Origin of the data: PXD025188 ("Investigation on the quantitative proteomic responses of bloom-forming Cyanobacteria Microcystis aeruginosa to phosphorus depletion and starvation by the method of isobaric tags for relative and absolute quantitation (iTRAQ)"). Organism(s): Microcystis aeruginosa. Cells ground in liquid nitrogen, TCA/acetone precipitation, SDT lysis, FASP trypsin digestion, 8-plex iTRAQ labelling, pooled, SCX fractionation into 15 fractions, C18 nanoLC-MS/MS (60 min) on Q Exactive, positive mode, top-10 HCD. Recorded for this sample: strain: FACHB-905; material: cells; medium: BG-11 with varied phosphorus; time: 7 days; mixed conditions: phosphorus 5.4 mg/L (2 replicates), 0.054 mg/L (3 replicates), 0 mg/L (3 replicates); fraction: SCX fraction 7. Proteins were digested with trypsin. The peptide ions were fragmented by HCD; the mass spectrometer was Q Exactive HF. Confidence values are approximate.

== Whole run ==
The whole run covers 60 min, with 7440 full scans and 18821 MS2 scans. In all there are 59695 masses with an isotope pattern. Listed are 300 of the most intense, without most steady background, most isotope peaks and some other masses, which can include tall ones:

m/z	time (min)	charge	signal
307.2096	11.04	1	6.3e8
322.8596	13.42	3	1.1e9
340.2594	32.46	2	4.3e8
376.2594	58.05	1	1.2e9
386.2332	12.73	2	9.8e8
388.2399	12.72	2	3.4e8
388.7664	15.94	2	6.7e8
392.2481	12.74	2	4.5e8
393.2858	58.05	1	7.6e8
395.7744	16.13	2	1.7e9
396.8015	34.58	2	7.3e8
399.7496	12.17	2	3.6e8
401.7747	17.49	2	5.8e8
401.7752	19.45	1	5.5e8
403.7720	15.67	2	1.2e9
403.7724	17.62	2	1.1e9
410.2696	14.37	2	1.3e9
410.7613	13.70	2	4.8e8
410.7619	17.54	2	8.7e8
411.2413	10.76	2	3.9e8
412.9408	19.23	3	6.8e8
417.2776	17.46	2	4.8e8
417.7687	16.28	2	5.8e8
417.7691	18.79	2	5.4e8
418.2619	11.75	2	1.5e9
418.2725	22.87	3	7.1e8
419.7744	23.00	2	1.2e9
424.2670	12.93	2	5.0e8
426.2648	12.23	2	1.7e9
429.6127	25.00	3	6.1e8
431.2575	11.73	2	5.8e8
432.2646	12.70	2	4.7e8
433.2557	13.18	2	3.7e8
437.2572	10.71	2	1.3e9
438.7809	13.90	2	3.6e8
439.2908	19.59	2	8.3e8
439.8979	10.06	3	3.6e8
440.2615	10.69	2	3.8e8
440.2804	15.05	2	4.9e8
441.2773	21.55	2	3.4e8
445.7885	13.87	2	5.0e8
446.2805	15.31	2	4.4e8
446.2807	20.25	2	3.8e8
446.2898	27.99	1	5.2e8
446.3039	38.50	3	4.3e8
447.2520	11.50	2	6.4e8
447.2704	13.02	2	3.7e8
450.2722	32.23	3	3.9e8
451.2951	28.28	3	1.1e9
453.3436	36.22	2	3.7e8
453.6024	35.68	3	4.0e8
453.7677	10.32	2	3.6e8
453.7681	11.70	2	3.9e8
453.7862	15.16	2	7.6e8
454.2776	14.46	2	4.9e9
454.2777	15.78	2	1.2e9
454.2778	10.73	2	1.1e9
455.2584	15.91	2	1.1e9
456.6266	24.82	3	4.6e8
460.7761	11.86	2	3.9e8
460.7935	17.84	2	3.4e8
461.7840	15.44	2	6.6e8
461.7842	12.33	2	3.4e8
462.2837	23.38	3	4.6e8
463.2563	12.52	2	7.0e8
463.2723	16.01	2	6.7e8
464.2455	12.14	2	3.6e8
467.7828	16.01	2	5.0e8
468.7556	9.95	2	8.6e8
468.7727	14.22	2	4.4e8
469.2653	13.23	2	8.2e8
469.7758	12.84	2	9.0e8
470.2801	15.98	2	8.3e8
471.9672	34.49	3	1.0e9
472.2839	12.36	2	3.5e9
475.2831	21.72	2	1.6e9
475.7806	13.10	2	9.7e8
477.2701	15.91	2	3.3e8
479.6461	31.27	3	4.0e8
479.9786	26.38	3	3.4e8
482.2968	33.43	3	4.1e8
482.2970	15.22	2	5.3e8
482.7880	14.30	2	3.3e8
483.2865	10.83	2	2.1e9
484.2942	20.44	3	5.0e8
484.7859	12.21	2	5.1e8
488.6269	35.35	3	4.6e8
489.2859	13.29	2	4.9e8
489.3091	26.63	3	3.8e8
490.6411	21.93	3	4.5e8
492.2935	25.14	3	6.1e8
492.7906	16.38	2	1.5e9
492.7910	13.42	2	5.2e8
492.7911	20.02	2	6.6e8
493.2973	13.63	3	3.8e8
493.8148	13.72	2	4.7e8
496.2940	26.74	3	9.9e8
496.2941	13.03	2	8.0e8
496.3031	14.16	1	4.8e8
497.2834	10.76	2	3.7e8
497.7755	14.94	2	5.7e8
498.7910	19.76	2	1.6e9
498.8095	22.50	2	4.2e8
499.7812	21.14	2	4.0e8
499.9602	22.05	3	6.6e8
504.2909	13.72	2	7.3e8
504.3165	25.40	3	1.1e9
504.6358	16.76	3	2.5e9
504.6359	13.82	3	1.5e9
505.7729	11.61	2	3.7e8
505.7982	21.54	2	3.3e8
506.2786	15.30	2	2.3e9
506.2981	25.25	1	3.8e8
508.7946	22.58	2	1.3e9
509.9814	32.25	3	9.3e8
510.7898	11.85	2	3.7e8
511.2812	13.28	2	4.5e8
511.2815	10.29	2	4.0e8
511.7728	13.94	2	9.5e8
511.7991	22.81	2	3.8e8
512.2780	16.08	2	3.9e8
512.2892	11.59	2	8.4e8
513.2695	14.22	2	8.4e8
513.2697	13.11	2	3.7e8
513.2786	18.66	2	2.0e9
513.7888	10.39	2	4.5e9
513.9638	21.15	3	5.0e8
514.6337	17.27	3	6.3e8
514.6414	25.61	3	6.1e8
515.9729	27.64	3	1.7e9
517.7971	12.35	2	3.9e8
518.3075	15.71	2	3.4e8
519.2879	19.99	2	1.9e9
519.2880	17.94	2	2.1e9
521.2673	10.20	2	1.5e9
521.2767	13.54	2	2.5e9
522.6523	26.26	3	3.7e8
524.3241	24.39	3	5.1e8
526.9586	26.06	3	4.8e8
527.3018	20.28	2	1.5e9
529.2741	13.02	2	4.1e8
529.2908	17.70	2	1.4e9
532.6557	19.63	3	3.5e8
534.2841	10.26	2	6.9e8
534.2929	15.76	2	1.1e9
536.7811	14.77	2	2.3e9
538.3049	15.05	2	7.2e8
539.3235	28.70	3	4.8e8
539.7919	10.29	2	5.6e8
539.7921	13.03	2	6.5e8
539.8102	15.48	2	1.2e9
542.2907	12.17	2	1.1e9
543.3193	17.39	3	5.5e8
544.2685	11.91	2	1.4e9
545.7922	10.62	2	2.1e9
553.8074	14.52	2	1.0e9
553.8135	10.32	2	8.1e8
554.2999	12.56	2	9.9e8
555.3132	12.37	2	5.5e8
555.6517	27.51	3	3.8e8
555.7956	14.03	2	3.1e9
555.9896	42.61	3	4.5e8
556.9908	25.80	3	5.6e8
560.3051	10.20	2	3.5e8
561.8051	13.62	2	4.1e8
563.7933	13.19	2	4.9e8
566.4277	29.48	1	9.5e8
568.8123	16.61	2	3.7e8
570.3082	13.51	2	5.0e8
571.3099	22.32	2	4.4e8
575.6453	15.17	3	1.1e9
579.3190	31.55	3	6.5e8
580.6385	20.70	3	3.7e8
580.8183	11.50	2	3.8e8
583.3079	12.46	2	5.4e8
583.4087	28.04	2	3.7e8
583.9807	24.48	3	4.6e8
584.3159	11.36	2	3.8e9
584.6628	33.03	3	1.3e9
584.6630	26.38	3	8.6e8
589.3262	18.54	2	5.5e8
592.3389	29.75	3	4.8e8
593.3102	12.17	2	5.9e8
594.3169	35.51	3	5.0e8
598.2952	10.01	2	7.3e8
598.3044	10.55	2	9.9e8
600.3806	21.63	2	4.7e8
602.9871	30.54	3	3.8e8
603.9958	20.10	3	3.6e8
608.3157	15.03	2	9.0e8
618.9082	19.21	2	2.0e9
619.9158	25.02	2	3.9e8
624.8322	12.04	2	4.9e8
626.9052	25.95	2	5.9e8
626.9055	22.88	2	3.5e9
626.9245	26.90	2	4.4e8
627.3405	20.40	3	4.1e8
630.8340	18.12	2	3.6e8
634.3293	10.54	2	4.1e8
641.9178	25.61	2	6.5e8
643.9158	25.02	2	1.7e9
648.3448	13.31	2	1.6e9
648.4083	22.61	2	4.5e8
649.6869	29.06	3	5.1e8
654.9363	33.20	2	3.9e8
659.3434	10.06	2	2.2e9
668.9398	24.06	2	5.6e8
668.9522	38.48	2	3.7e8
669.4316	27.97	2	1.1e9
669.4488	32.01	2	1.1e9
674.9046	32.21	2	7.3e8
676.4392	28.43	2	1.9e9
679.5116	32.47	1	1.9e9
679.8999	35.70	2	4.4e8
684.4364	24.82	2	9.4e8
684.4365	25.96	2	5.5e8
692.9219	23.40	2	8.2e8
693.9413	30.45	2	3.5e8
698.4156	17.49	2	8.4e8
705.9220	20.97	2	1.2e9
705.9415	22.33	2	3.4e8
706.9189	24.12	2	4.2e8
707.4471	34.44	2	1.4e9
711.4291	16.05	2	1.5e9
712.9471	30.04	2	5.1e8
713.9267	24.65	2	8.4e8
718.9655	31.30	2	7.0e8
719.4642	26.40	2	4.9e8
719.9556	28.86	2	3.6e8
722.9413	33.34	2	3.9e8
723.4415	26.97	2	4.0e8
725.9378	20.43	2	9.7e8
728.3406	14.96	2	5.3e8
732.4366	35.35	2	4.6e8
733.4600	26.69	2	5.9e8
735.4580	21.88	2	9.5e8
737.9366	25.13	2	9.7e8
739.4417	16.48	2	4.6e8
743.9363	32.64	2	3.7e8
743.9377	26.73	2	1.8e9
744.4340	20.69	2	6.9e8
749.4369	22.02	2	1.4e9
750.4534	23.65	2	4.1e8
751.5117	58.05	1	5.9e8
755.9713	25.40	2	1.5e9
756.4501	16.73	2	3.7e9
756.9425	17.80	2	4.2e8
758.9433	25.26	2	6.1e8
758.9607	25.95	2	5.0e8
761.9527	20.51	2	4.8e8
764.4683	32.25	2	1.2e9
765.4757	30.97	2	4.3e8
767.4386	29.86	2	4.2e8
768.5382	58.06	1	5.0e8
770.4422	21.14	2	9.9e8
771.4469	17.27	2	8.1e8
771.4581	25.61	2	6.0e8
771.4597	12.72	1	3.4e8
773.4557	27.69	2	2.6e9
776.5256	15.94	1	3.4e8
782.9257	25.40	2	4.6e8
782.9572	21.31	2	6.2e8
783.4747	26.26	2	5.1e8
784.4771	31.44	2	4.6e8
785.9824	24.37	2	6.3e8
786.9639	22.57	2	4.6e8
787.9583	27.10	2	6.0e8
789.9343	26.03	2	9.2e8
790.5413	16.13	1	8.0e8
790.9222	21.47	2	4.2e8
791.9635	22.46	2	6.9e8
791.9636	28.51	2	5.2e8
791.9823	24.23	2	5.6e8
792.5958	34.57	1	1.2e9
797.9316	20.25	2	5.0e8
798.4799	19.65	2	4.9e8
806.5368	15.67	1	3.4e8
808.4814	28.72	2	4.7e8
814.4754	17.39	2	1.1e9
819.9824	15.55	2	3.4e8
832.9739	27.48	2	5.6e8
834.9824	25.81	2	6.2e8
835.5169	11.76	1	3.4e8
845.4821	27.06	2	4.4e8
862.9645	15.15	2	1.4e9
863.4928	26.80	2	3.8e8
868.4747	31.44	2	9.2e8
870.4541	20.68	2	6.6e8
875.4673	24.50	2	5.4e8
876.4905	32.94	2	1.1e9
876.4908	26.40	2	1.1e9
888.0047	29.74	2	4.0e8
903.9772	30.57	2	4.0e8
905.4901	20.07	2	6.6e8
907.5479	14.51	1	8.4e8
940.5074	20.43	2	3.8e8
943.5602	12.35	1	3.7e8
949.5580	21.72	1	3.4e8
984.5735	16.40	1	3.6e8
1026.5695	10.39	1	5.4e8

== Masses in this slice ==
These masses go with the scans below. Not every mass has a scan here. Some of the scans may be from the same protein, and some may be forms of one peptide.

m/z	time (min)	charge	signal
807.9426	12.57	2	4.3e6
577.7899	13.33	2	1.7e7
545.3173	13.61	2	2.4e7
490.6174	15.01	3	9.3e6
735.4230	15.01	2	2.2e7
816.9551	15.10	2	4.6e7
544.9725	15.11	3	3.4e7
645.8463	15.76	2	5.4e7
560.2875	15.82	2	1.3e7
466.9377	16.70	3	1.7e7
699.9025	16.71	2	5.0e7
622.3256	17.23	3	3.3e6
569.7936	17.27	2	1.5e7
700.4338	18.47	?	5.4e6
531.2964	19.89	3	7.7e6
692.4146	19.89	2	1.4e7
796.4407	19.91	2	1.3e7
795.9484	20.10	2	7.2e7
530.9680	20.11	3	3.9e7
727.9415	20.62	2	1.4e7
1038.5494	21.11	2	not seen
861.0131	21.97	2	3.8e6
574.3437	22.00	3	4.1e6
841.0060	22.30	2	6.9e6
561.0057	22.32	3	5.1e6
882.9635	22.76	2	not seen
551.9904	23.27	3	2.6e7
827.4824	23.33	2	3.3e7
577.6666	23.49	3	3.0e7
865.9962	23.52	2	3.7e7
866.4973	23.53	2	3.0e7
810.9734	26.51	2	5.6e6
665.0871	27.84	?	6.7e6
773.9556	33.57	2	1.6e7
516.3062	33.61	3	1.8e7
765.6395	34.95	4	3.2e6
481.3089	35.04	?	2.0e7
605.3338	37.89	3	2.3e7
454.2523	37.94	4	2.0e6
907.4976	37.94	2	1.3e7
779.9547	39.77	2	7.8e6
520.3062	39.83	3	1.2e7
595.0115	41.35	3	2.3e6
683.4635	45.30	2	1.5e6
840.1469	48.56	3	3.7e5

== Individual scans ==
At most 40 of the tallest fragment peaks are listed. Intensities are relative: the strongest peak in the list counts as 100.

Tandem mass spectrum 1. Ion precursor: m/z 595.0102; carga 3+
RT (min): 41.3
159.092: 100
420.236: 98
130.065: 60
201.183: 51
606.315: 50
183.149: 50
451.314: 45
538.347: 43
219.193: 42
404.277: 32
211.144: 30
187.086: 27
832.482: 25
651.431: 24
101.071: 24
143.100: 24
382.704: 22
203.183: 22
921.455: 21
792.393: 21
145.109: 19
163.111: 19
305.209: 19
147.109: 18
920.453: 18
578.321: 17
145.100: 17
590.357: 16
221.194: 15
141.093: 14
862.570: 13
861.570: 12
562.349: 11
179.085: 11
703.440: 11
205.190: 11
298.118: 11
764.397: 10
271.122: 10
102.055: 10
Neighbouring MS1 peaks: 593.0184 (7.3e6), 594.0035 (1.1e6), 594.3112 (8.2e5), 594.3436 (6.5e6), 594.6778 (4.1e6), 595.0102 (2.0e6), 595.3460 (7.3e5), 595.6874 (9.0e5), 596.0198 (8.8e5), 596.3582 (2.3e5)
Interpretation: [iTRAQ8plex]-DWWQPLLSK[iTRAQ8plex] picked at isotope +2
ID confidence: high, 99%
From: dTDP-glucose 4,6-dehydratase (rfbB, B0JI19)
Marked peaks: 451.314 (y1) | 538.347 (y2) | 651.431 (y3) | 861.570 (y5) | 420.236 (b1) | 606.315 (b2) | 792.393 (b3) | 920.453 (b4) | 578.321 (a2) | 764.397 (a3) | 183.149 (internal PL-CO) | 211.144 (internal PL) | 101.071 (imm. Q) | 159.092 (imm. W) | 305.209 (whole tag) | 862.570 (y5 13C) | 921.455 (b4 13C)

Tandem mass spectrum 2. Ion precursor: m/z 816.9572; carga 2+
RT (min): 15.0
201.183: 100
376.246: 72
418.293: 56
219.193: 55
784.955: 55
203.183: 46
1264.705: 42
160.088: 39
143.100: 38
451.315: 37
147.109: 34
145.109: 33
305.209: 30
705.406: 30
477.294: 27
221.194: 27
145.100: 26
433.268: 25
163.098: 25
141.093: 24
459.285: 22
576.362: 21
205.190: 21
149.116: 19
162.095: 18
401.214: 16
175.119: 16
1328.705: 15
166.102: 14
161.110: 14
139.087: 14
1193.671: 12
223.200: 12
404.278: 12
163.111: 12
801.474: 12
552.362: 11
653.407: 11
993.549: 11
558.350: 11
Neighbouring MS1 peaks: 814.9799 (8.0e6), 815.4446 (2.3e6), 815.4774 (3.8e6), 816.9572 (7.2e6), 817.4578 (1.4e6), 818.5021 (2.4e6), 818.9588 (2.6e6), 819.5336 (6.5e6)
Interpretation: [iTRAQ8plex]-ATVEM[Oxidation]QTTK[iTRAQ8plex]
ID confidence: high, 99%
From: peptidylprolyl isomerase (MAE_13090, B0JTU3)
Marked peaks: 451.315 (y1) | 552.362 (y2) | 653.407 (y3) | 376.246 (b1) | 477.294 (b2) | 576.362 (b3) | 705.406 (b4) | 993.549 (y6-CH4SO) | 459.285 (b2-H2O) | 558.350 (b3-H2O) | 784.955 (precursor-CH4SO++) | 305.209 (whole tag)

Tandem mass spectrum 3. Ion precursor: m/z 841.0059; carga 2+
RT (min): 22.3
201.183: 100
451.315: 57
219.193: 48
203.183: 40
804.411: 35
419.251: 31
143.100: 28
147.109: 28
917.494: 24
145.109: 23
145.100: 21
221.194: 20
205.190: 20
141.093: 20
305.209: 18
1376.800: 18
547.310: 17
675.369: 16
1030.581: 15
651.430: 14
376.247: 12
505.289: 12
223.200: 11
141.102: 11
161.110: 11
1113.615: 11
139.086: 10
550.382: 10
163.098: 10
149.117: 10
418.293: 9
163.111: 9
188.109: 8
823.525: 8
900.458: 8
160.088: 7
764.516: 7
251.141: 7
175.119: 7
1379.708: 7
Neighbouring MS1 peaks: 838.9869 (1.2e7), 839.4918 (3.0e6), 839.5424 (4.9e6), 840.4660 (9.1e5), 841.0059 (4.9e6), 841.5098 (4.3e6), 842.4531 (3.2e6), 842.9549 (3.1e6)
Interpretation: [iTRAQ8plex]-NQQEILTVK[iTRAQ8plex]
ID confidence: high, 99%
From: Bifunctional (P)ppGpp hydrolase and synthase (A0A1C9J6J9)
Marked peaks: 451.315 (y1) | 550.382 (y2) | 651.430 (y3) | 764.516 (y4) | 419.251 (b1) | 547.310 (b2) | 675.369 (b3) | 804.411 (b4) | 917.494 (b5) | 1030.581 (b6) | 1113.615 (b7-H2O) | 305.209 (whole tag)

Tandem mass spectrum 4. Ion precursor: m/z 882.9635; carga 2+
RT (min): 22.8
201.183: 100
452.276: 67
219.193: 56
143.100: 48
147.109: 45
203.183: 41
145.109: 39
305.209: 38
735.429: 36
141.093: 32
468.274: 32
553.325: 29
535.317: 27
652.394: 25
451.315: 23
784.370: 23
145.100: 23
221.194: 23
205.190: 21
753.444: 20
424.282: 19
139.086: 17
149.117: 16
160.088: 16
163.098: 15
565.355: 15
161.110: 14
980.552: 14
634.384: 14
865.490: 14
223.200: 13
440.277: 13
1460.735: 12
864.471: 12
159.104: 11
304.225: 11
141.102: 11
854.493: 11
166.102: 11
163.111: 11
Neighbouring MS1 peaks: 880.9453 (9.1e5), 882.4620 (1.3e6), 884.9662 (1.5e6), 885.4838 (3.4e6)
Interpretation: [iTRAQ8plex]-YGGSN[Deamidated]MGNLGGK[iTRAQ8plex] picked at isotope +1
ID confidence: low, 45%
From: 1,4-alpha-glucan branching enzyme GlgB (glgB, B0JGF9), if the peptide is right
Marked peaks: 451.315 (y1) | 565.355 (y3) | 980.552 (y7) | 468.274 (b1) | 784.370 (b5) | 440.277 (a1) | 305.209 (whole tag)

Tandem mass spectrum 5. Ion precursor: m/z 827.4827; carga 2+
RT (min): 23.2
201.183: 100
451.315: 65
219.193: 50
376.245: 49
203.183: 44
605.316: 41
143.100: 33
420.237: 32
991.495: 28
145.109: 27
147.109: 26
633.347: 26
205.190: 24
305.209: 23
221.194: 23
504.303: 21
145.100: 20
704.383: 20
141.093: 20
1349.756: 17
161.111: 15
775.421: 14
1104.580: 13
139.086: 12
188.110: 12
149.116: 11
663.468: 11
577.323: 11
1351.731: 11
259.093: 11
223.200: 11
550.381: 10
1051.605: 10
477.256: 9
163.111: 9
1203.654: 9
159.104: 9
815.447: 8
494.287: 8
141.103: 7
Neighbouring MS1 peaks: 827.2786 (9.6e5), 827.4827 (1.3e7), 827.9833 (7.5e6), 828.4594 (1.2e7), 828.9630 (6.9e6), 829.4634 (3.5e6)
Interpretation: [iTRAQ8plex]-AQEAATDLVK[iTRAQ8plex]
ID confidence: high, 99%
From: Glycoside hydrolase family 57 (MAE_60760, B0JK44)
Marked peaks: 451.315 (y1) | 550.381 (y2) | 663.468 (y3) | 376.245 (b1) | 504.303 (b2) | 633.347 (b3) | 704.383 (b4) | 775.421 (b5) | 991.495 (b7) | 1104.580 (b8) | 1203.654 (b9) | 305.209 (whole tag)

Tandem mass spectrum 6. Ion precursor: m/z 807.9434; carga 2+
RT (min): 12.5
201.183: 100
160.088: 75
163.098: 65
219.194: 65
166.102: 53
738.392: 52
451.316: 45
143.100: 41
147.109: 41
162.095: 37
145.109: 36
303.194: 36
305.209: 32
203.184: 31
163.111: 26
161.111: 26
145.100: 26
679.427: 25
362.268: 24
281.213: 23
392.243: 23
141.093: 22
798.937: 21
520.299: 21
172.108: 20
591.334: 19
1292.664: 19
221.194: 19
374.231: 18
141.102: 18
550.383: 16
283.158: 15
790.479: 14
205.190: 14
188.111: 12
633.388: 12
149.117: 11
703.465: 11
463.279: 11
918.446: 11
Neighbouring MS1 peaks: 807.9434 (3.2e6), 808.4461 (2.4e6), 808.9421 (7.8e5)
Interpretation: not identified

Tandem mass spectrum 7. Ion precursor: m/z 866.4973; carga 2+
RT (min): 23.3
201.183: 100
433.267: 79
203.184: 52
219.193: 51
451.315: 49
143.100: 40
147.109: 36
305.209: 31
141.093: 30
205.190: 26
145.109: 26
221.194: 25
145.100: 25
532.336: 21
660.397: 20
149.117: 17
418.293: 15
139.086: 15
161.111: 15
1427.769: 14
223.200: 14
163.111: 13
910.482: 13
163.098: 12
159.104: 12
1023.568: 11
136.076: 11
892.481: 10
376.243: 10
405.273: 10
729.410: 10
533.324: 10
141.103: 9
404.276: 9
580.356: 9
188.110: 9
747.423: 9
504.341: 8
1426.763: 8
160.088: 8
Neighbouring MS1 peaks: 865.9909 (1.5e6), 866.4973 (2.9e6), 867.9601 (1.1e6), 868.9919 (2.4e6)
Interpretation: [iTRAQ8plex]-QVQSYIQEK[iTRAQ8plex] picked at isotope +1
ID confidence: high, 99%
From: Hfq-related domain-containing protein (MAE_59450, B0JJ59)
Marked peaks: 451.315 (y1) | 580.356 (y2) | 433.267 (b1) | 532.336 (b2) | 660.397 (b3) | 747.423 (b4) | 910.482 (b5) | 1023.568 (b6) | 729.410 (b4-H2O) | 892.481 (b5-H2O) | 405.273 (a1) | 504.341 (a2) | 136.076 (imm. Y) | 305.209 (whole tag)

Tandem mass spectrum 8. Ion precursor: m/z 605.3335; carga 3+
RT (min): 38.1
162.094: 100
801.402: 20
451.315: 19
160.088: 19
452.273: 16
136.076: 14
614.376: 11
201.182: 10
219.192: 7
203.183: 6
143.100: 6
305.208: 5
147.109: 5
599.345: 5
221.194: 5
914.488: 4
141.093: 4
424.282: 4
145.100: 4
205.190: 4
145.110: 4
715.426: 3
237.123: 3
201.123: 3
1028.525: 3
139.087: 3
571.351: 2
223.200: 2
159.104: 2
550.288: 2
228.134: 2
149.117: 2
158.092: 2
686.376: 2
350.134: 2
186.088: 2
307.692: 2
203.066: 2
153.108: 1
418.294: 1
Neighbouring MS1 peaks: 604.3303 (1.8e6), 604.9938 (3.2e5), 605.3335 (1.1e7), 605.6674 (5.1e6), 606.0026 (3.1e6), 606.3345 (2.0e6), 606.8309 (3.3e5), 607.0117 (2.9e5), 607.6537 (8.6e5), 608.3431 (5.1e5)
Interpretation: [iTRAQ8plex]-FFSDLNATYK[iTRAQ8plex]
ID confidence: high, 99%
From: 1,4-alpha-glucan branching enzyme GlgB (glgB, B0JGF9)
Marked peaks: 451.315 (y1) | 614.376 (y2) | 307.692 (y2++) | 715.426 (y3) | 452.273 (b1) | 599.345 (b2) | 686.376 (b3) | 801.402 (b4) | 914.488 (b5) | 1028.525 (b6) | 424.282 (a1) | 571.351 (a2) | 350.134 (internal FSD) | 136.076 (imm. Y) | 305.208 (whole tag)

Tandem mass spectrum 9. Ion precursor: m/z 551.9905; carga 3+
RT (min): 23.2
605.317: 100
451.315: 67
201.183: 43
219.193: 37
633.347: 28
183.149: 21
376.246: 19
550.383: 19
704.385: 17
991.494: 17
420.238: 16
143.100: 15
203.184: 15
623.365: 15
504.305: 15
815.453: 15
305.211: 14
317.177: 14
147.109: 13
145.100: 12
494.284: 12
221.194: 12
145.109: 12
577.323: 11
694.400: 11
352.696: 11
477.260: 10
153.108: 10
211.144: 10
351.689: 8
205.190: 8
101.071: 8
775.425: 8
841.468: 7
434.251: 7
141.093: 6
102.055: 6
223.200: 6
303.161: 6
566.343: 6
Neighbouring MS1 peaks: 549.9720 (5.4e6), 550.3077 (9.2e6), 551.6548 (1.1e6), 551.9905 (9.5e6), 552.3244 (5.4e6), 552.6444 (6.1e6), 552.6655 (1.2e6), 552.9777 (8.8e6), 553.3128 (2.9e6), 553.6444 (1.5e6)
The same neutral mass as scan 5, in a different charge state and at about the same time. The peaks in common include that scan's b1, b2, b3, b4, b5, b7, y1 and y2.
Interpretation: [iTRAQ8plex]-AQEAATDLVK[iTRAQ8plex]
ID confidence: high, 99%
From: Glycoside hydrolase family 57 (MAE_60760, B0JK44)
Marked peaks: 451.315 (y1) | 550.383 (y2) | 376.246 (b1) | 504.305 (b2) | 633.347 (b3) | 704.385 (b4) | 775.425 (b5) | 991.494 (b7) | 101.071 (imm. Q) | 102.055 (imm. E) | 305.211 (whole tag)

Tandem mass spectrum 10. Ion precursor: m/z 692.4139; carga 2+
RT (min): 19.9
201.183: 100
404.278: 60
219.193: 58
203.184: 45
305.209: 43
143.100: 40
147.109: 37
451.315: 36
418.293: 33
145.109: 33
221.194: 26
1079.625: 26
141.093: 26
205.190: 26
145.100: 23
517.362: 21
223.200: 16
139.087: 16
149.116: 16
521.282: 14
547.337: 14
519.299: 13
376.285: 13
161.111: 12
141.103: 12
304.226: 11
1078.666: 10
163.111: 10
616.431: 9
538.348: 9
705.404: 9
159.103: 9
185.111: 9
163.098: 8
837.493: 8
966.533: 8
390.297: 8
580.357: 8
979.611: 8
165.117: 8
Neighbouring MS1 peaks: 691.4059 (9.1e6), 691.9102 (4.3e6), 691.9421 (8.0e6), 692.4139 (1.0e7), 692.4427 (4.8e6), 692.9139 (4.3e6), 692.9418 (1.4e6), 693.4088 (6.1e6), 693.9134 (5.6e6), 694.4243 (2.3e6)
Interpretation: [iTRAQ8plex]-IEGTVEK[iTRAQ8plex]
ID confidence: fairly high, 85%
From: Pyridoxine/pyridoxamine 5'-phosphate oxidase (pdxH, B0JI39)
Marked peaks: 451.315 (y1) | 580.357 (y2) | 837.493 (y5) | 966.533 (y6) | 418.293 (b1) | 547.337 (b2) | 705.404 (b4) | 390.297 (a1) | 305.209 (whole tag)

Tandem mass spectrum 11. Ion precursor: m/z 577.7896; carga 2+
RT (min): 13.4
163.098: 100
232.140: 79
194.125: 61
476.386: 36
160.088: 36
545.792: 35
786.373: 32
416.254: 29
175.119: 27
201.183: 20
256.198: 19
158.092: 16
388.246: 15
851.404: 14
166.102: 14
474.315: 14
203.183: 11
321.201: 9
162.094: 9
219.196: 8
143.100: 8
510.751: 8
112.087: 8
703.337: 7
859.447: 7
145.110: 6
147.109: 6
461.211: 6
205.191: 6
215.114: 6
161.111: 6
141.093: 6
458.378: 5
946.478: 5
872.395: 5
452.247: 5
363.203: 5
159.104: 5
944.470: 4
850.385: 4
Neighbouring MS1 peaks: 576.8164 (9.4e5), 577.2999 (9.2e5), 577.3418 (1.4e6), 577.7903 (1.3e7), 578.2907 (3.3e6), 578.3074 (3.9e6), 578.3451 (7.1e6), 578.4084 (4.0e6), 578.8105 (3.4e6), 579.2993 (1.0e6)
Interpretation: [iTRAQ8plex]-M[Oxidation]LENDGR
ID confidence: high, 98%
From: UDP-glucuronate decarboxylase (rfbB, B0JWF6)
Marked peaks: 175.119 (y1) | 232.140 (y2) | 461.211 (y4) | 703.337 (y6) | 452.247 (b1) | 158.092 (y1-NH3) | 215.114 (y2-NH3) | 859.447 (b5-CH4SO) | 545.792 (precursor-CH4SO++) | 112.087 (imm. R-NH3)

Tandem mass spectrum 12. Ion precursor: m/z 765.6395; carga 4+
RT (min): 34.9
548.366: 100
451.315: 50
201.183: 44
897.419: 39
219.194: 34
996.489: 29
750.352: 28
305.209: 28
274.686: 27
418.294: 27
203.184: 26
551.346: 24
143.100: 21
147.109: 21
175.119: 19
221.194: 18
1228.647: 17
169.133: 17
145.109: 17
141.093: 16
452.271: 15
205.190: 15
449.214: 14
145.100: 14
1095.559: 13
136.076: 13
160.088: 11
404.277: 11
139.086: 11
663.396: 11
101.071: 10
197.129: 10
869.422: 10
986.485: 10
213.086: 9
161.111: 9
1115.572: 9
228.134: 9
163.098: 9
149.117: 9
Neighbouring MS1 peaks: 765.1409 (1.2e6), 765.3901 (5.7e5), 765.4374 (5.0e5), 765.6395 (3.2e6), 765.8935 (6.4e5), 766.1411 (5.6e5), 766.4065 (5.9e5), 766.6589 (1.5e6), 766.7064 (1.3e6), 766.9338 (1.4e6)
Interpretation: [iTRAQ8plex]-SEDNFVVQTGDPVGAEEGFIDPK[iTRAQ8plex] picked at isotope +1
ID confidence: fairly high, 85%
From: peptidylprolyl isomerase (MAE_13090, B0JTU3)
Marked peaks: 451.315 (y1) | 548.366 (y2) | 274.686 (y2++) | 663.396 (y3) | 750.352 (b4) | 897.419 (b5) | 996.489 (b6) | 1095.559 (b7) | 869.422 (a5) | 228.134 (internal VGA) | 101.071 (imm. Q) | 305.209 (whole tag)

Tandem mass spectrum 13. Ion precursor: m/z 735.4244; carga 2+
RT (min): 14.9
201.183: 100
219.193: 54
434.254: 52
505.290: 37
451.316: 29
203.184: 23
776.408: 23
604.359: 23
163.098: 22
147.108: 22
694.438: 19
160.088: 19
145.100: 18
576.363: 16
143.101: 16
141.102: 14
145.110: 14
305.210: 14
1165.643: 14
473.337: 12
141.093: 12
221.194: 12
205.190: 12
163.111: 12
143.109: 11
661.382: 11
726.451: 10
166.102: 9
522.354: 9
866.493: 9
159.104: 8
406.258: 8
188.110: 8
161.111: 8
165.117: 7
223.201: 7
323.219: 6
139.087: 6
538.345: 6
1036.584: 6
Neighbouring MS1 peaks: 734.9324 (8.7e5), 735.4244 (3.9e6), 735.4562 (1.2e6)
Interpretation: [iTRAQ8plex]-EAVGN[Deamidated]TAAK[iTRAQ8plex]
ID confidence: high, 99%
From: Large ribosomal subunit protein uL6 (rplF, B0JHY9)
Marked peaks: 451.316 (y1) | 522.354 (y2) | 694.438 (y4) | 866.493 (y6) | 1036.584 (y8) | 434.254 (b1) | 505.290 (b2) | 604.359 (b3) | 661.382 (b4) | 776.408 (b5) | 406.258 (a1) | 576.363 (a3) | 305.210 (whole tag)

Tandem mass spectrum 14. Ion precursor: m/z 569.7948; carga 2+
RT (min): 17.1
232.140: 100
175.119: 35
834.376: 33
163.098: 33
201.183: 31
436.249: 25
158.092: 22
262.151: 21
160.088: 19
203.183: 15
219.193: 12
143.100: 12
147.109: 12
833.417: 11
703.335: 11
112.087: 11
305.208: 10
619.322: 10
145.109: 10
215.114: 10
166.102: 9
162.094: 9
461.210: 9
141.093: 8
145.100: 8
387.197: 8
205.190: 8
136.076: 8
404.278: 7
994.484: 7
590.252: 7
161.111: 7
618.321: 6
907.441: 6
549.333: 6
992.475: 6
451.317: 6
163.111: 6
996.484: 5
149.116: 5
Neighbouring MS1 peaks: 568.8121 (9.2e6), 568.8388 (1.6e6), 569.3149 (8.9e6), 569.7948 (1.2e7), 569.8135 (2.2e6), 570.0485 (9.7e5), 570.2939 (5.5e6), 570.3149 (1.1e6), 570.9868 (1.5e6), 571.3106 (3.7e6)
Against scan 11, the neutral mass is about 15.99 Da lighter. Recurring here: that scan's y1, y2, y4 and y6. Moved by the same mass: scan 11's b1 to 436.249.
Interpretation: [iTRAQ8plex]-MLENDGR
ID confidence: high, 99%
From: UDP-glucuronate decarboxylase (rfbB, B0JWF6)
Marked peaks: 175.119 (y1) | 232.140 (y2) | 461.210 (y4) | 590.252 (y5) | 703.335 (y6) | 436.249 (b1) | 549.333 (b2) | 907.441 (b5) | 158.092 (y1-NH3) | 215.114 (y2-NH3) | 112.087 (imm. R-NH3)

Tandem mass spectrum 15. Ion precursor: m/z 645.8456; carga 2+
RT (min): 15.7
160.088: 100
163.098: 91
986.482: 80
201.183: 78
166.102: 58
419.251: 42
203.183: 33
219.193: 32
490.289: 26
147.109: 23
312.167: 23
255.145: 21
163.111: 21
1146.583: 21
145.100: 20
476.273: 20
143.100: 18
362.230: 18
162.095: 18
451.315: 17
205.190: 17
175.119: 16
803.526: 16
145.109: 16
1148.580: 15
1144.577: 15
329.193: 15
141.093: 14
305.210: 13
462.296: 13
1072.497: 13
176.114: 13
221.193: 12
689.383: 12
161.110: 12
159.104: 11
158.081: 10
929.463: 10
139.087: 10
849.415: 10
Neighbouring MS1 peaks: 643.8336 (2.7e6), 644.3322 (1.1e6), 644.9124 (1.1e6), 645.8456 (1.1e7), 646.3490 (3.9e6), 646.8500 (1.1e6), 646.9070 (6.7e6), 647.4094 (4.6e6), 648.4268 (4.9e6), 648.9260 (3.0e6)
Interpretation: [iTRAQ8plex]-GNVNC[Carbamidomethyl]IGPR
ID confidence: fairly high, 90%
From: UDP-glucuronate decarboxylase (rfbB, B0JWF6)
Marked peaks: 175.119 (y1) | 329.193 (y3) | 929.463 (y8) | 362.230 (b1) | 476.273 (b2) | 689.383 (b4) | 849.415 (b5) | 255.145 (y2-NH3) | 312.167 (y3-NH3) | 305.210 (whole tag)

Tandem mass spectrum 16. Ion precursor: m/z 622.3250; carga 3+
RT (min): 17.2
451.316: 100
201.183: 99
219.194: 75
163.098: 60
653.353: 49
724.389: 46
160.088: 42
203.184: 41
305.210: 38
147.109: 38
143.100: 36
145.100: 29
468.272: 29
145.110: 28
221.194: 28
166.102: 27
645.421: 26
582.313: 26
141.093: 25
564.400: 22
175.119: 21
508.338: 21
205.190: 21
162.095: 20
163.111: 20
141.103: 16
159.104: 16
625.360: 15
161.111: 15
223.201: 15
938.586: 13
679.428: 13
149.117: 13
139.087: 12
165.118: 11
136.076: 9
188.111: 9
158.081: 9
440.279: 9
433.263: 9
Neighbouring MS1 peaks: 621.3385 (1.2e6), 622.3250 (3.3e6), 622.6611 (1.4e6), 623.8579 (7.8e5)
Interpretation: [iTRAQ8plex]-YGGAAM[Oxidation]NNSDIK[iTRAQ8plex]
ID confidence: high, 99%
From: Acetylglutamate kinase (argB, B0JHB1)
Marked peaks: 451.316 (y1) | 564.400 (y2) | 679.428 (y3) | 468.272 (b1) | 582.313 (b3) | 653.353 (b4) | 724.389 (b5) | 440.279 (a1) | 625.360 (a4) | 136.076 (imm. Y) | 305.210 (whole tag)

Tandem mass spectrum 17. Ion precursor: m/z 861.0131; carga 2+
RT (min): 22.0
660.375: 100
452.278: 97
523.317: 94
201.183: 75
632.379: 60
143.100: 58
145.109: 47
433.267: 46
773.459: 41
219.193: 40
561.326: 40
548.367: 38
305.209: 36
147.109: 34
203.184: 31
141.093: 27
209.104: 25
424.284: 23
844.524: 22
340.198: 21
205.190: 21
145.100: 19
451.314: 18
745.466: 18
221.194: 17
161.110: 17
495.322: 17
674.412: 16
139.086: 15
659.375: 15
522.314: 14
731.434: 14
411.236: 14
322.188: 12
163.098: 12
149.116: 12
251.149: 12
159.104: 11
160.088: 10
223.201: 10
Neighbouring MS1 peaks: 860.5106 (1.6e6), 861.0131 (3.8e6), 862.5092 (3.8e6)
Interpretation: [iTRAQ8plex]-QQIGLVDNPK[iTRAQ8plex] picked at isotope +1
ID confidence: high, 98%
From: PUA domain-containing protein (MAE_12070, B0JSY5)
Marked peaks: 451.314 (y1) | 548.367 (y2) | 433.267 (b1) | 561.326 (b2) | 674.412 (b3) | 731.434 (b4) | 844.524 (b5) | 305.209 (whole tag)

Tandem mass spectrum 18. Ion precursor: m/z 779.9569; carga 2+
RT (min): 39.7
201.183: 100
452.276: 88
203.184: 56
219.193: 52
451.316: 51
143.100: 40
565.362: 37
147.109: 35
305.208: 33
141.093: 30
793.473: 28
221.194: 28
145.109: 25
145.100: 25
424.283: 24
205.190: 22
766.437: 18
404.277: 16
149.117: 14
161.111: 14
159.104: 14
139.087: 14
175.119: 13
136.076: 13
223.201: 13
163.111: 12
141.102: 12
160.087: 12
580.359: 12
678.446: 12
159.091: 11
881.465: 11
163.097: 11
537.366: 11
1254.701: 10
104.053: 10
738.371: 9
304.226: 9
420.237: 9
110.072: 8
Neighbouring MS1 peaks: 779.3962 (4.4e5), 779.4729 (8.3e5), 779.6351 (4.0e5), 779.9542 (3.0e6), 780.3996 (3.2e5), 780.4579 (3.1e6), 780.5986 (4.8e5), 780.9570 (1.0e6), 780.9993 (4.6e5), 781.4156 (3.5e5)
Interpretation: [iTRAQ8plex]-FIIDWEK[iTRAQ8plex]
ID confidence: high, 99%
From: PUA domain-containing protein (MAE_12070, B0JSY5)
Marked peaks: 451.316 (y1) | 580.359 (y2) | 766.437 (y3) | 881.465 (y4) | 452.276 (b1) | 565.362 (b2) | 678.446 (b3) | 793.473 (b4) | 424.283 (a1) | 537.366 (a2) | 159.091 (imm. W)

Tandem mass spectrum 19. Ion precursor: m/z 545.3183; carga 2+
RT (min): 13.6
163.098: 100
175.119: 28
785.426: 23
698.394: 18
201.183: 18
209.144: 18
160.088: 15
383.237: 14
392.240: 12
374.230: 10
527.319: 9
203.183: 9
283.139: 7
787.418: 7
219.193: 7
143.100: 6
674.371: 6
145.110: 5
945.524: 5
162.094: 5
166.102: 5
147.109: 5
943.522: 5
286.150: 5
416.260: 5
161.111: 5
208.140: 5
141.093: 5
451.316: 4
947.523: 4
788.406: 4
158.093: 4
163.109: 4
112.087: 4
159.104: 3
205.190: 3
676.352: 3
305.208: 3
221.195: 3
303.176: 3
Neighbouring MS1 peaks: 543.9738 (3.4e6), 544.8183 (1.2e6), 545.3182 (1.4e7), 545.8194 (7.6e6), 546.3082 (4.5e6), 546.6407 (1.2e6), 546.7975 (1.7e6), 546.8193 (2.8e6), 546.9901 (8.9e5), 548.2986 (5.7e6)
Interpretation: [iTRAQ8plex]-SPANIQR
ID confidence: medium, 65%
From: PNPLA domain-containing protein (MAE_28040, B0JJI4), if the peptide is right
Marked peaks: 175.119 (y1) | 303.176 (y2) | 416.260 (y3) | 698.394 (y6) | 392.240 (b1) | 674.371 (b4) | 158.093 (y1-NH3) | 286.150 (y2-NH3) | 112.087 (imm. R-NH3)

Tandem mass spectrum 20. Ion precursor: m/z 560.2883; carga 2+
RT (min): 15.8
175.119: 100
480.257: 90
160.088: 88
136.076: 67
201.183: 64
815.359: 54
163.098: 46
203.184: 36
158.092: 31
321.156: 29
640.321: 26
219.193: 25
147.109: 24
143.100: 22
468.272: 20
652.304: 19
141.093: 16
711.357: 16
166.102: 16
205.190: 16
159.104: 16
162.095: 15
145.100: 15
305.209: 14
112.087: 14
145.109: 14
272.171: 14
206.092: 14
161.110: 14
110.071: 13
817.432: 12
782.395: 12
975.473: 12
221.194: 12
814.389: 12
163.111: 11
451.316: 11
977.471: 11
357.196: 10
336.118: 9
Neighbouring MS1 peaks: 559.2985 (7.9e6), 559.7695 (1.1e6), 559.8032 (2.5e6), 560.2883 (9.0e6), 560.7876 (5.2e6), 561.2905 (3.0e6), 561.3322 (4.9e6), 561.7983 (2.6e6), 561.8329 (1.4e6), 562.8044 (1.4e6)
Interpretation: [iTRAQ8plex]-YGDAAYR
ID confidence: fairly high, 95%
From: ATP-dependent Clp protease proteolytic subunit (clpP, B0JHX9)
Marked peaks: 175.119 (y1) | 480.257 (y4) | 652.304 (y6) | 468.272 (b1) | 640.321 (b3) | 711.357 (b4) | 782.395 (b5) | 158.092 (y1-NH3) | 321.156 (y2-NH3) | 112.087 (imm. R-NH3) | 136.076 (imm. Y) | 305.209 (whole tag)

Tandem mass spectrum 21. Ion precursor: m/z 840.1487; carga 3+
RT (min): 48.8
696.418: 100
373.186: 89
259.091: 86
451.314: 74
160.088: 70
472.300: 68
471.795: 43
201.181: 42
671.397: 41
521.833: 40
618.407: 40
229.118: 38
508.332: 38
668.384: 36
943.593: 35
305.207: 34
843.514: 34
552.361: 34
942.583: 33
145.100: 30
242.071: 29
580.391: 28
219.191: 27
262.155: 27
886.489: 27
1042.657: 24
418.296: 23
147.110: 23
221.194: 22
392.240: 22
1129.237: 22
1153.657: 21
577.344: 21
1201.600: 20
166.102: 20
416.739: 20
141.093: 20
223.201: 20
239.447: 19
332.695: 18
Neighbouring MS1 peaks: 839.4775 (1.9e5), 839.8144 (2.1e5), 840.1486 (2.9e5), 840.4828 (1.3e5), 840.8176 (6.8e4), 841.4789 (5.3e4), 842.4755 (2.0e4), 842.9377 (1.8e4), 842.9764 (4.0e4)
Interpretation: [iTRAQ8plex]-SILPAGVVEEIFASQYGK[iTRAQ8plex] picked at isotope +2
ID confidence: fairly high, 90%
From: Chloroplastic outer envelope membrane protein homolog (MAE_39210, B0JQ19)
Marked peaks: 451.314 (y1) | 508.332 (y2) | 671.397 (y3) | 886.489 (y5) | 392.240 (b1) | 618.407 (b3) | 843.514 (b6) | 942.583 (b7) | 305.207 (whole tag) | 943.593 (b7 13C)

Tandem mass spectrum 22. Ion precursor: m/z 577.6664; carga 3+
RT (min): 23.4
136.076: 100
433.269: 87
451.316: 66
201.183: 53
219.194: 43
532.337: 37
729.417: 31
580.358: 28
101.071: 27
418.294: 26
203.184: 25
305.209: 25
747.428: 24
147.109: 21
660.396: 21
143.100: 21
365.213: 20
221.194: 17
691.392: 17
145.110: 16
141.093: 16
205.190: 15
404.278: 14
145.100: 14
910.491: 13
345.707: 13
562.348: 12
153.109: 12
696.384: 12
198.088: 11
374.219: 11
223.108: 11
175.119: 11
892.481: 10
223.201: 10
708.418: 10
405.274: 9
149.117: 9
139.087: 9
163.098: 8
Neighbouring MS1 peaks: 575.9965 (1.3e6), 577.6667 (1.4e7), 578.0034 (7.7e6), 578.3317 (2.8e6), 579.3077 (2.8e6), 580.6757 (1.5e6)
Interpretation: [iTRAQ8plex]-QVQSYIQEK[iTRAQ8plex]
ID confidence: high, 99%
From: Hfq-related domain-containing protein (MAE_59450, B0JJ59)
Marked peaks: 451.316 (y1) | 580.358 (y2) | 708.418 (y3) | 433.269 (b1) | 532.337 (b2) | 660.396 (b3) | 747.428 (b4) | 910.491 (b5) | 562.348 (y2-H2O) | 691.392 (y3-NH3) | 345.707 (y3-H2O++) | 729.417 (b4-H2O) | 892.481 (b5-H2O) | 405.274 (a1) | 101.071 (imm. Q) | 136.076 (imm. Y) | 305.209 (whole tag)

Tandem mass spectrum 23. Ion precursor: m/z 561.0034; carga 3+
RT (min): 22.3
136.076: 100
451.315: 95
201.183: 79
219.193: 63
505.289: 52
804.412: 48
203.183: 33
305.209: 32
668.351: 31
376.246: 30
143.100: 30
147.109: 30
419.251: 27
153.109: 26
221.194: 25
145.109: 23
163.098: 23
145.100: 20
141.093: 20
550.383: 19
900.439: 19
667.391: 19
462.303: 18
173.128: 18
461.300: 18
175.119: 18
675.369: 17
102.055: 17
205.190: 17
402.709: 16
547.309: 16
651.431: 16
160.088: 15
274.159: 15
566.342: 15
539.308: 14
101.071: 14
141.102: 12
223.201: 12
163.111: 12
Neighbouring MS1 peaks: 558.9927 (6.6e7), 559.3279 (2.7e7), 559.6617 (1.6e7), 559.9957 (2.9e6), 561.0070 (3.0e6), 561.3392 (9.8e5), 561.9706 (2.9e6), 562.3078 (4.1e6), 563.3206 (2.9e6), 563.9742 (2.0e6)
Same neutral mass as scan 3, at another charge and at about the same time. The peaks in common include scan 3's b1, b2, b3, b4, y1, y2 and y3.
Interpretation: [iTRAQ8plex]-NQQEILTVK[iTRAQ8plex]
ID confidence: high, 99%
From: Bifunctional (P)ppGpp hydrolase and synthase (A0A1C9J6J9)
Marked peaks: 451.315 (y1) | 550.383 (y2) | 651.431 (y3) | 419.251 (b1) | 547.309 (b2) | 675.369 (b3) | 804.412 (b4) | 101.071 (imm. Q) | 102.055 (imm. E) | 305.209 (whole tag)

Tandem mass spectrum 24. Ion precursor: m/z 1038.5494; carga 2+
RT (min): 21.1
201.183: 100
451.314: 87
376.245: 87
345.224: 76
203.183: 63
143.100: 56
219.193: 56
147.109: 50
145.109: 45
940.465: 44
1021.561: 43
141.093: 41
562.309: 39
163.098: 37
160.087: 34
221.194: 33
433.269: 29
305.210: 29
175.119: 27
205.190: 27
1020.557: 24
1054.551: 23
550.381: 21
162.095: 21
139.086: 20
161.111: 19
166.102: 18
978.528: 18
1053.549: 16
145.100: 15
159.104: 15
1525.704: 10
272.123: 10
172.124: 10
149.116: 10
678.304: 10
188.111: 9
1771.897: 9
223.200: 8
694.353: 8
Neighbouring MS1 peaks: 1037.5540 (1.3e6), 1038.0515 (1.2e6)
Interpretation: [iTRAQ8plex]-AGETYNIGGNNEVK[iTRAQ8plex] picked at isotope +2
ID confidence: fairly high, 95%
From: dTDP-glucose 4,6-dehydratase (rfbB, B0JI19)
Marked peaks: 451.314 (y1) | 550.381 (y2) | 1021.561 (y7) | 376.245 (b1) | 433.269 (b2) | 562.309 (b3) | 940.465 (b6) | 1053.549 (b7) | 305.210 (whole tag) | 1054.551 (b7 13C)

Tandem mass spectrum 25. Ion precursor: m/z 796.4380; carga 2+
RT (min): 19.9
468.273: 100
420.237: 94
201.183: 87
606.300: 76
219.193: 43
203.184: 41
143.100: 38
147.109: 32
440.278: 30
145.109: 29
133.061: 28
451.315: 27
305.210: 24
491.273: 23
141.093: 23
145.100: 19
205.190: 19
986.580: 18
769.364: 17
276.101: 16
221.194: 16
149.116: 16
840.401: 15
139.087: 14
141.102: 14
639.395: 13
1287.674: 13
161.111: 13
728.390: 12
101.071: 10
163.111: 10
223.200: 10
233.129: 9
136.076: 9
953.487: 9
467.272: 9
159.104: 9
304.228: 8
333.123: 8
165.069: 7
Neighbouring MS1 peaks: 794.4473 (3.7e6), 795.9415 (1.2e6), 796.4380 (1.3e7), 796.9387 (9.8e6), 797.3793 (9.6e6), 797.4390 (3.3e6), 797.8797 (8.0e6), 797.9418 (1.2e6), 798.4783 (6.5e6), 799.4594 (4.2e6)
Interpretation: [iTRAQ8plex]-DAN[Deamidated]YALSTK[iTRAQ8plex]
ID confidence: high, 99%
From: peptidylprolyl isomerase (MAE_13090, B0JTU3)
Marked peaks: 451.315 (y1) | 639.395 (y3) | 986.580 (y6) | 420.237 (b1) | 491.273 (b2) | 606.300 (b3) | 769.364 (b4) | 840.401 (b5) | 953.487 (b6) | 136.076 (imm. Y) | 305.210 (whole tag)

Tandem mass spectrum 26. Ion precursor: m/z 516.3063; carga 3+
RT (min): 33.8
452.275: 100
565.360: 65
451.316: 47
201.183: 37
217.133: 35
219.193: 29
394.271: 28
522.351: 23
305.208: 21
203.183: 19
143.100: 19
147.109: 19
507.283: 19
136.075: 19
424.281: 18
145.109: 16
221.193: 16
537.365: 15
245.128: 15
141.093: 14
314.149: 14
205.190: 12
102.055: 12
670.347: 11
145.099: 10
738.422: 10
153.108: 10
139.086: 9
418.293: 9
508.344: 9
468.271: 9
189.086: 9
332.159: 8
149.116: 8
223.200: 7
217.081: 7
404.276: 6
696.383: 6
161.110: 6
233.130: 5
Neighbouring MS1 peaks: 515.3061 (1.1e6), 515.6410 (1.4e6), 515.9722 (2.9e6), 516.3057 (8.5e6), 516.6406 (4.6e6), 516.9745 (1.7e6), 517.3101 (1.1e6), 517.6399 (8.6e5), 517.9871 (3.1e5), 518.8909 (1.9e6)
Interpretation: [iTRAQ8plex]-FIPFSEAK[iTRAQ8plex]
ID confidence: high, 99%
From: Branched-chain-amino-acid aminotransferase (ilvE, B0JQ09)
Marked peaks: 451.316 (y1) | 522.351 (y2) | 738.422 (y4) | 452.275 (b1) | 565.360 (b2) | 424.281 (a1) | 537.365 (a2) | 314.149 (internal PFS-H2O) | 332.159 (internal PFS) | 102.055 (imm. E) | 305.208 (whole tag)

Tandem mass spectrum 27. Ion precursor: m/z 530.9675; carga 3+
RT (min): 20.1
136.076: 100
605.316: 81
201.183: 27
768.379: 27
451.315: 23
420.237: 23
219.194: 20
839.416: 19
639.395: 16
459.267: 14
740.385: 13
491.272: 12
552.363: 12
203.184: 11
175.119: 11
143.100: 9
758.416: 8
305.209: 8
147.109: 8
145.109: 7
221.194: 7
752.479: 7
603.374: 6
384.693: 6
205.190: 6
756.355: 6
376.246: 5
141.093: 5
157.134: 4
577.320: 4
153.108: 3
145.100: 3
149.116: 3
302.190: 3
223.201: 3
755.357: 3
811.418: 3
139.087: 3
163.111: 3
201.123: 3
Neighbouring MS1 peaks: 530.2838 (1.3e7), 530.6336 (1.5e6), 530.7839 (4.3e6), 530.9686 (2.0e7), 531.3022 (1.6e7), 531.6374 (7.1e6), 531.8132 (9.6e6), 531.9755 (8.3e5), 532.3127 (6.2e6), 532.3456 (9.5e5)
Compared with scan 25, this peptide measures about 0.98 Da lighter. The peaks in common include that scan's b1, b2, y1 and y3. Shifted by that mass: that scan's b3 to 605.316, b4 to 768.379, b5 to 839.416.
Interpretation: [iTRAQ8plex]-DANYALSTK[iTRAQ8plex]
ID confidence: high, 99%
From: peptidylprolyl isomerase (MAE_13090, B0JTU3)
Marked peaks: 451.315 (y1) | 552.363 (y2) | 639.395 (y3) | 752.479 (y4) | 420.237 (b1) | 491.272 (b2) | 605.316 (b3) | 768.379 (b4) | 839.416 (b5) | 577.320 (a3) | 740.385 (a4) | 811.418 (a5) | 201.123 (internal LS) | 136.076 (imm. Y) | 305.209 (whole tag)

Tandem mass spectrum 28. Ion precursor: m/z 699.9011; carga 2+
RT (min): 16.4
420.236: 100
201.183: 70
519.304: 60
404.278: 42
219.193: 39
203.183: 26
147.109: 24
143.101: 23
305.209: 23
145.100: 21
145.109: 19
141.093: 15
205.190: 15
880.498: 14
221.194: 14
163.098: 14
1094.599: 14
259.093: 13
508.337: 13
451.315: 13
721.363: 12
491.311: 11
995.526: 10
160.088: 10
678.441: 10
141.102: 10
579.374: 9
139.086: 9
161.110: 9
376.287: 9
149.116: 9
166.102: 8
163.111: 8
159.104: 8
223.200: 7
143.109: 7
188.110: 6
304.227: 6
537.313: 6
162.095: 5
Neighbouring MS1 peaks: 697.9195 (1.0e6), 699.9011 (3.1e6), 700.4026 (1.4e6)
Interpretation: [iTRAQ8plex]-VN[Deamidated]SDVAGK[iTRAQ8plex]
ID confidence: high, 99%
From: Cytochrome B6 (MAE_22005, B3DF92)
Marked peaks: 451.315 (y1) | 508.337 (y2) | 579.374 (y3) | 678.441 (y4) | 880.498 (y6) | 995.526 (y7) | 404.278 (b1) | 519.304 (b2) | 721.363 (b4) | 376.287 (a1) | 491.311 (a2) | 305.209 (whole tag)

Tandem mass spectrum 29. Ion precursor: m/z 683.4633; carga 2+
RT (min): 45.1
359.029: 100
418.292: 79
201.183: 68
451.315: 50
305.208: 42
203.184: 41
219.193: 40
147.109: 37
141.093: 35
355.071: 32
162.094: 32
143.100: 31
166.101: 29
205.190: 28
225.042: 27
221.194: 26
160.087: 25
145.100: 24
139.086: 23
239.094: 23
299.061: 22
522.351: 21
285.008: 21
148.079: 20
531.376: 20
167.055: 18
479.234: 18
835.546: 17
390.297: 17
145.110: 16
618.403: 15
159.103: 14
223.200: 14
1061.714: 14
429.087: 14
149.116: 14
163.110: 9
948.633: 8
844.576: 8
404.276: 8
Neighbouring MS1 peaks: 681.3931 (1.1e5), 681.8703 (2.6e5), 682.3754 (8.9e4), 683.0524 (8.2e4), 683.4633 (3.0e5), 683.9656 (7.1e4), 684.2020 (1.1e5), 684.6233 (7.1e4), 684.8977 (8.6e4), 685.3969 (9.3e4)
Interpretation: [iTRAQ8plex]-ILSLLAK[iTRAQ8plex]
ID confidence: low, 50%
Next best: [iTRAQ8plex]-LLSILAK[iTRAQ8plex], low, 50%
These differ only by I and L, which have the same mass.
From: Peptidase M50 (MAE_53650, B0JYE9)
Marked peaks (best match): 451.315 (y1) | 522.351 (y2) | 835.546 (y5) | 948.633 (y6) | 418.292 (b1) | 531.376 (b2) | 618.403 (b3) | 844.576 (b5) | 390.297 (a1) | 305.208 (whole tag)

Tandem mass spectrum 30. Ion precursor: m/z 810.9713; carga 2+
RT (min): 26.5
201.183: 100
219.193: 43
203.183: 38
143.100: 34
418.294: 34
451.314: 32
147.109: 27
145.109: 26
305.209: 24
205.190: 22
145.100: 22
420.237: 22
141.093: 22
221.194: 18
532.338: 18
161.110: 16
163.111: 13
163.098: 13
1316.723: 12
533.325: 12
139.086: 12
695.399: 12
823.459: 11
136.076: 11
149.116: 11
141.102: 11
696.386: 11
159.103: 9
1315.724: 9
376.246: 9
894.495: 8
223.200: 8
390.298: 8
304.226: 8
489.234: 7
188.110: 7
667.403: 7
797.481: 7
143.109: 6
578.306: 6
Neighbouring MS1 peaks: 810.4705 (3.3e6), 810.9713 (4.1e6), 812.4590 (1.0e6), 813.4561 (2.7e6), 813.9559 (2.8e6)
Interpretation: [iTRAQ8plex]-LNYQAFQK[iTRAQ8plex] picked at isotope +1
ID confidence: high, 99%
From: PUA domain-containing protein (MAE_12070, B0JSY5)
Marked peaks: 451.314 (y1) | 797.481 (y4) | 418.294 (b1) | 532.338 (b2) | 695.399 (b3) | 823.459 (b4) | 894.495 (b5) | 390.298 (a1) | 667.403 (a3) | 136.076 (imm. Y) | 305.209 (whole tag)

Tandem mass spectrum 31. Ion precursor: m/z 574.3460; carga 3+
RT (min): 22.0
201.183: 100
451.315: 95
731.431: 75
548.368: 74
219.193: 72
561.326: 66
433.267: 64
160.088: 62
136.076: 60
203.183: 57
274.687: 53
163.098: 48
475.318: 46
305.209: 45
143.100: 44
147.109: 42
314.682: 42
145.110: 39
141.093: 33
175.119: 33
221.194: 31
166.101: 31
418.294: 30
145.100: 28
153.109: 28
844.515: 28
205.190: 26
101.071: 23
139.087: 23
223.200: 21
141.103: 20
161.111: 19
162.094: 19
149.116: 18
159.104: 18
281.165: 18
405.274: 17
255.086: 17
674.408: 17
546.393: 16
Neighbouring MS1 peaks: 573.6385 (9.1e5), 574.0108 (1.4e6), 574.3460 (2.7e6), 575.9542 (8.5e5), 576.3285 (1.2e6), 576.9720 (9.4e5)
Interpretation: [iTRAQ8plex]-QQIGLVDNPK[iTRAQ8plex] picked at isotope +1
ID confidence: fairly high, 95%
From: PUA domain-containing protein (MAE_12070, B0JSY5)
Marked peaks: 451.315 (y1) | 548.368 (y2) | 274.687 (y2++) | 433.267 (b1) | 561.326 (b2) | 674.408 (b3) | 731.431 (b4) | 844.515 (b5) | 405.274 (a1) | 101.071 (imm. Q) | 305.209 (whole tag)

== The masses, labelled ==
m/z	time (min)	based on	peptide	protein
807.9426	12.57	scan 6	unknown	-
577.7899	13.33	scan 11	[iTRAQ8plex]-M[Oxidation]LENDGR	rfbB
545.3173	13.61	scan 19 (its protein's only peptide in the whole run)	[iTRAQ8plex]-SPANIQR (uncertain)	PNPLA domain-containing protein (B0JJI4), if the peptide is right (rests on one peptide)
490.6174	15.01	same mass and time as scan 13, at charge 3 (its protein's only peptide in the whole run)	[iTRAQ8plex]-EAVGN[Deamidated]TAAK[iTRAQ8plex]	rplF (rests on one peptide)
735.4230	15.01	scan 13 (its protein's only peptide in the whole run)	[iTRAQ8plex]-EAVGN[Deamidated]TAAK[iTRAQ8plex]	rplF (rests on one peptide)
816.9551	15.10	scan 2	[iTRAQ8plex]-ATVEM[Oxidation]QTTK[iTRAQ8plex]	peptidylprolyl isomerase (B0JTU3)
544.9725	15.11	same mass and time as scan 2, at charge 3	[iTRAQ8plex]-ATVEM[Oxidation]QTTK[iTRAQ8plex]	peptidylprolyl isomerase (B0JTU3)
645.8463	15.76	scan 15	[iTRAQ8plex]-GNVNC[Carbamidomethyl]IGPR	rfbB
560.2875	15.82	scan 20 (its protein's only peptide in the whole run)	[iTRAQ8plex]-YGDAAYR	clpP (rests on one peptide)
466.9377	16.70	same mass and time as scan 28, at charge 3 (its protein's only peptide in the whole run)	[iTRAQ8plex]-VN[Deamidated]SDVAGK[iTRAQ8plex]	Cytochrome B6 (B3DF92) (rests on one peptide)
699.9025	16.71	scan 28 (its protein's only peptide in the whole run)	[iTRAQ8plex]-VN[Deamidated]SDVAGK[iTRAQ8plex]	Cytochrome B6 (B3DF92) (rests on one peptide)
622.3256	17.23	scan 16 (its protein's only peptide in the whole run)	[iTRAQ8plex]-YGGAAM[Oxidation]NNSDIK[iTRAQ8plex]	argB (rests on one peptide)
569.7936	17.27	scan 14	[iTRAQ8plex]-MLENDGR	rfbB
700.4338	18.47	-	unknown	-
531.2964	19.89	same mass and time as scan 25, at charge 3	[iTRAQ8plex]-DAN[Deamidated]YALSTK[iTRAQ8plex]	peptidylprolyl isomerase (B0JTU3)
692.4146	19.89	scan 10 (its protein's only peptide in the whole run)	[iTRAQ8plex]-IEGTVEK[iTRAQ8plex]	pdxH (rests on one peptide)
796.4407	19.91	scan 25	[iTRAQ8plex]-DAN[Deamidated]YALSTK[iTRAQ8plex]	peptidylprolyl isomerase (B0JTU3)
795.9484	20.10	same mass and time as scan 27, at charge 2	[iTRAQ8plex]-DANYALSTK[iTRAQ8plex]	peptidylprolyl isomerase (B0JTU3)
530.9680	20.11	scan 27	[iTRAQ8plex]-DANYALSTK[iTRAQ8plex]	peptidylprolyl isomerase (B0JTU3)
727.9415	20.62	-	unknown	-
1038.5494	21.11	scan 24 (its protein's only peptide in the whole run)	[iTRAQ8plex]-AGETYNIGGNNEVK[iTRAQ8plex] picked at isotope +2	rfbB (rests on one peptide)
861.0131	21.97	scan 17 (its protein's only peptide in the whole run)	[iTRAQ8plex]-QQIGLVDNPK[iTRAQ8plex] picked at isotope +1	PUA domain-containing protein (B0JSY5) (rests on one peptide)
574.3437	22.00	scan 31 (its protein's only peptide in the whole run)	[iTRAQ8plex]-QQIGLVDNPK[iTRAQ8plex] picked at isotope +1	PUA domain-containing protein (B0JSY5) (rests on one peptide)
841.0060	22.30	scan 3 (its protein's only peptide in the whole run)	[iTRAQ8plex]-NQQEILTVK[iTRAQ8plex]	Bifunctional (P)ppGpp hydrolase and synthase (A0A1C9J6J9) (rests on one peptide)
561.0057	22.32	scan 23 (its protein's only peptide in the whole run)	[iTRAQ8plex]-NQQEILTVK[iTRAQ8plex]	Bifunctional (P)ppGpp hydrolase and synthase (A0A1C9J6J9) (rests on one peptide)
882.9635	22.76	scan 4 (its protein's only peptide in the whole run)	[iTRAQ8plex]-YGGSN[Deamidated]MGNLGGK[iTRAQ8plex] picked at isotope +1 (only a guess)	glgB, if the peptide is right (rests on one peptide)
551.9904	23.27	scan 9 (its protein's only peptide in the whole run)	[iTRAQ8plex]-AQEAATDLVK[iTRAQ8plex]	Glycoside hydrolase family 57 (B0JK44) (rests on one peptide)
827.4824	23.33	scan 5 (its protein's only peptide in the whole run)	[iTRAQ8plex]-AQEAATDLVK[iTRAQ8plex]	Glycoside hydrolase family 57 (B0JK44) (rests on one peptide)
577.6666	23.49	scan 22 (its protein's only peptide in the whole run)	[iTRAQ8plex]-QVQSYIQEK[iTRAQ8plex]	Hfq-related domain-containing protein (B0JJ59) (rests on one peptide)
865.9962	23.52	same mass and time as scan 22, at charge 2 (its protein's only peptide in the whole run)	[iTRAQ8plex]-QVQSYIQEK[iTRAQ8plex]	Hfq-related domain-containing protein (B0JJ59) (rests on one peptide)
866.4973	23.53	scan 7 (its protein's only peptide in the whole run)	[iTRAQ8plex]-QVQSYIQEK[iTRAQ8plex] picked at isotope +1	Hfq-related domain-containing protein (B0JJ59) (rests on one peptide)
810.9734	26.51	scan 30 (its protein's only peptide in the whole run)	[iTRAQ8plex]-LNYQAFQK[iTRAQ8plex] picked at isotope +1	PUA domain-containing protein (B0JSY5) (rests on one peptide)
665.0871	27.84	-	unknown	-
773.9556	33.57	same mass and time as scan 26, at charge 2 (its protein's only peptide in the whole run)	[iTRAQ8plex]-FIPFSEAK[iTRAQ8plex]	ilvE (rests on one peptide)
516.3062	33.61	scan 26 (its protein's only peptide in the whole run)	[iTRAQ8plex]-FIPFSEAK[iTRAQ8plex]	ilvE (rests on one peptide)
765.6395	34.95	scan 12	[iTRAQ8plex]-SEDNFVVQTGDPVGAEEGFIDPK[iTRAQ8plex] picked at isotope +1	peptidylprolyl isomerase (B0JTU3)
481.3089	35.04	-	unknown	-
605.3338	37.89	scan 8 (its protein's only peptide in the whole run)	[iTRAQ8plex]-FFSDLNATYK[iTRAQ8plex]	glgB (rests on one peptide)
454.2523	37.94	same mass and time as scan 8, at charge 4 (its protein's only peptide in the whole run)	[iTRAQ8plex]-FFSDLNATYK[iTRAQ8plex]	glgB (rests on one peptide)
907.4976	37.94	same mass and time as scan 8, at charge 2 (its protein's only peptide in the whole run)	[iTRAQ8plex]-FFSDLNATYK[iTRAQ8plex]	glgB (rests on one peptide)
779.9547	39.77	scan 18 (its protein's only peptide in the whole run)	[iTRAQ8plex]-FIIDWEK[iTRAQ8plex]	PUA domain-containing protein (B0JSY5) (rests on one peptide)
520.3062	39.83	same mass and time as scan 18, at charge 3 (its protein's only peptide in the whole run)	[iTRAQ8plex]-FIIDWEK[iTRAQ8plex]	PUA domain-containing protein (B0JSY5) (rests on one peptide)
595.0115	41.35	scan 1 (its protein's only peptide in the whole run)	[iTRAQ8plex]-DWWQPLLSK[iTRAQ8plex] picked at isotope +2	rfbB (rests on one peptide)
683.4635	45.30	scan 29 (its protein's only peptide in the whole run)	[iTRAQ8plex]-ILSLLAK[iTRAQ8plex] (I or L uncertain)	Peptidase M50 (B0JYE9) (rests on one peptide)
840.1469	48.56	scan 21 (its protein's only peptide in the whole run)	[iTRAQ8plex]-SILPAGVVEEIFASQYGK[iTRAQ8plex] picked at isotope +2	Chloroplastic outer envelope membrane protein homolog (B0JQ19) (rests on one peptide)

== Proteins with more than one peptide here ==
- Scans 1 and 24: 2 peptides of dTDP-glucose 4,6-dehydratase (rfbB, B0JI19). These scans cover residues 250-263 and 339-347 of its 358 residues.
- Scans 2, 12, 25 and 27: 3 peptides of peptidylprolyl isomerase (MAE_13090, B0JTU3). These scans cover residues 96-104, 186-194 and 230-252 of its 372 residues.
- Scans 11, 14 and 15: 2 peptides of UDP-glucuronate decarboxylase (rfbB, B0JWF6). These scans cover residues 132-140 and 178-184 of its 308 residues.
- Scans 17, 18, 30 and 31: 3 peptides of PUA domain-containing protein (MAE_12070, B0JSY5). These scans cover residues 91-100, 193-199 and 319-326 of its 394 residues.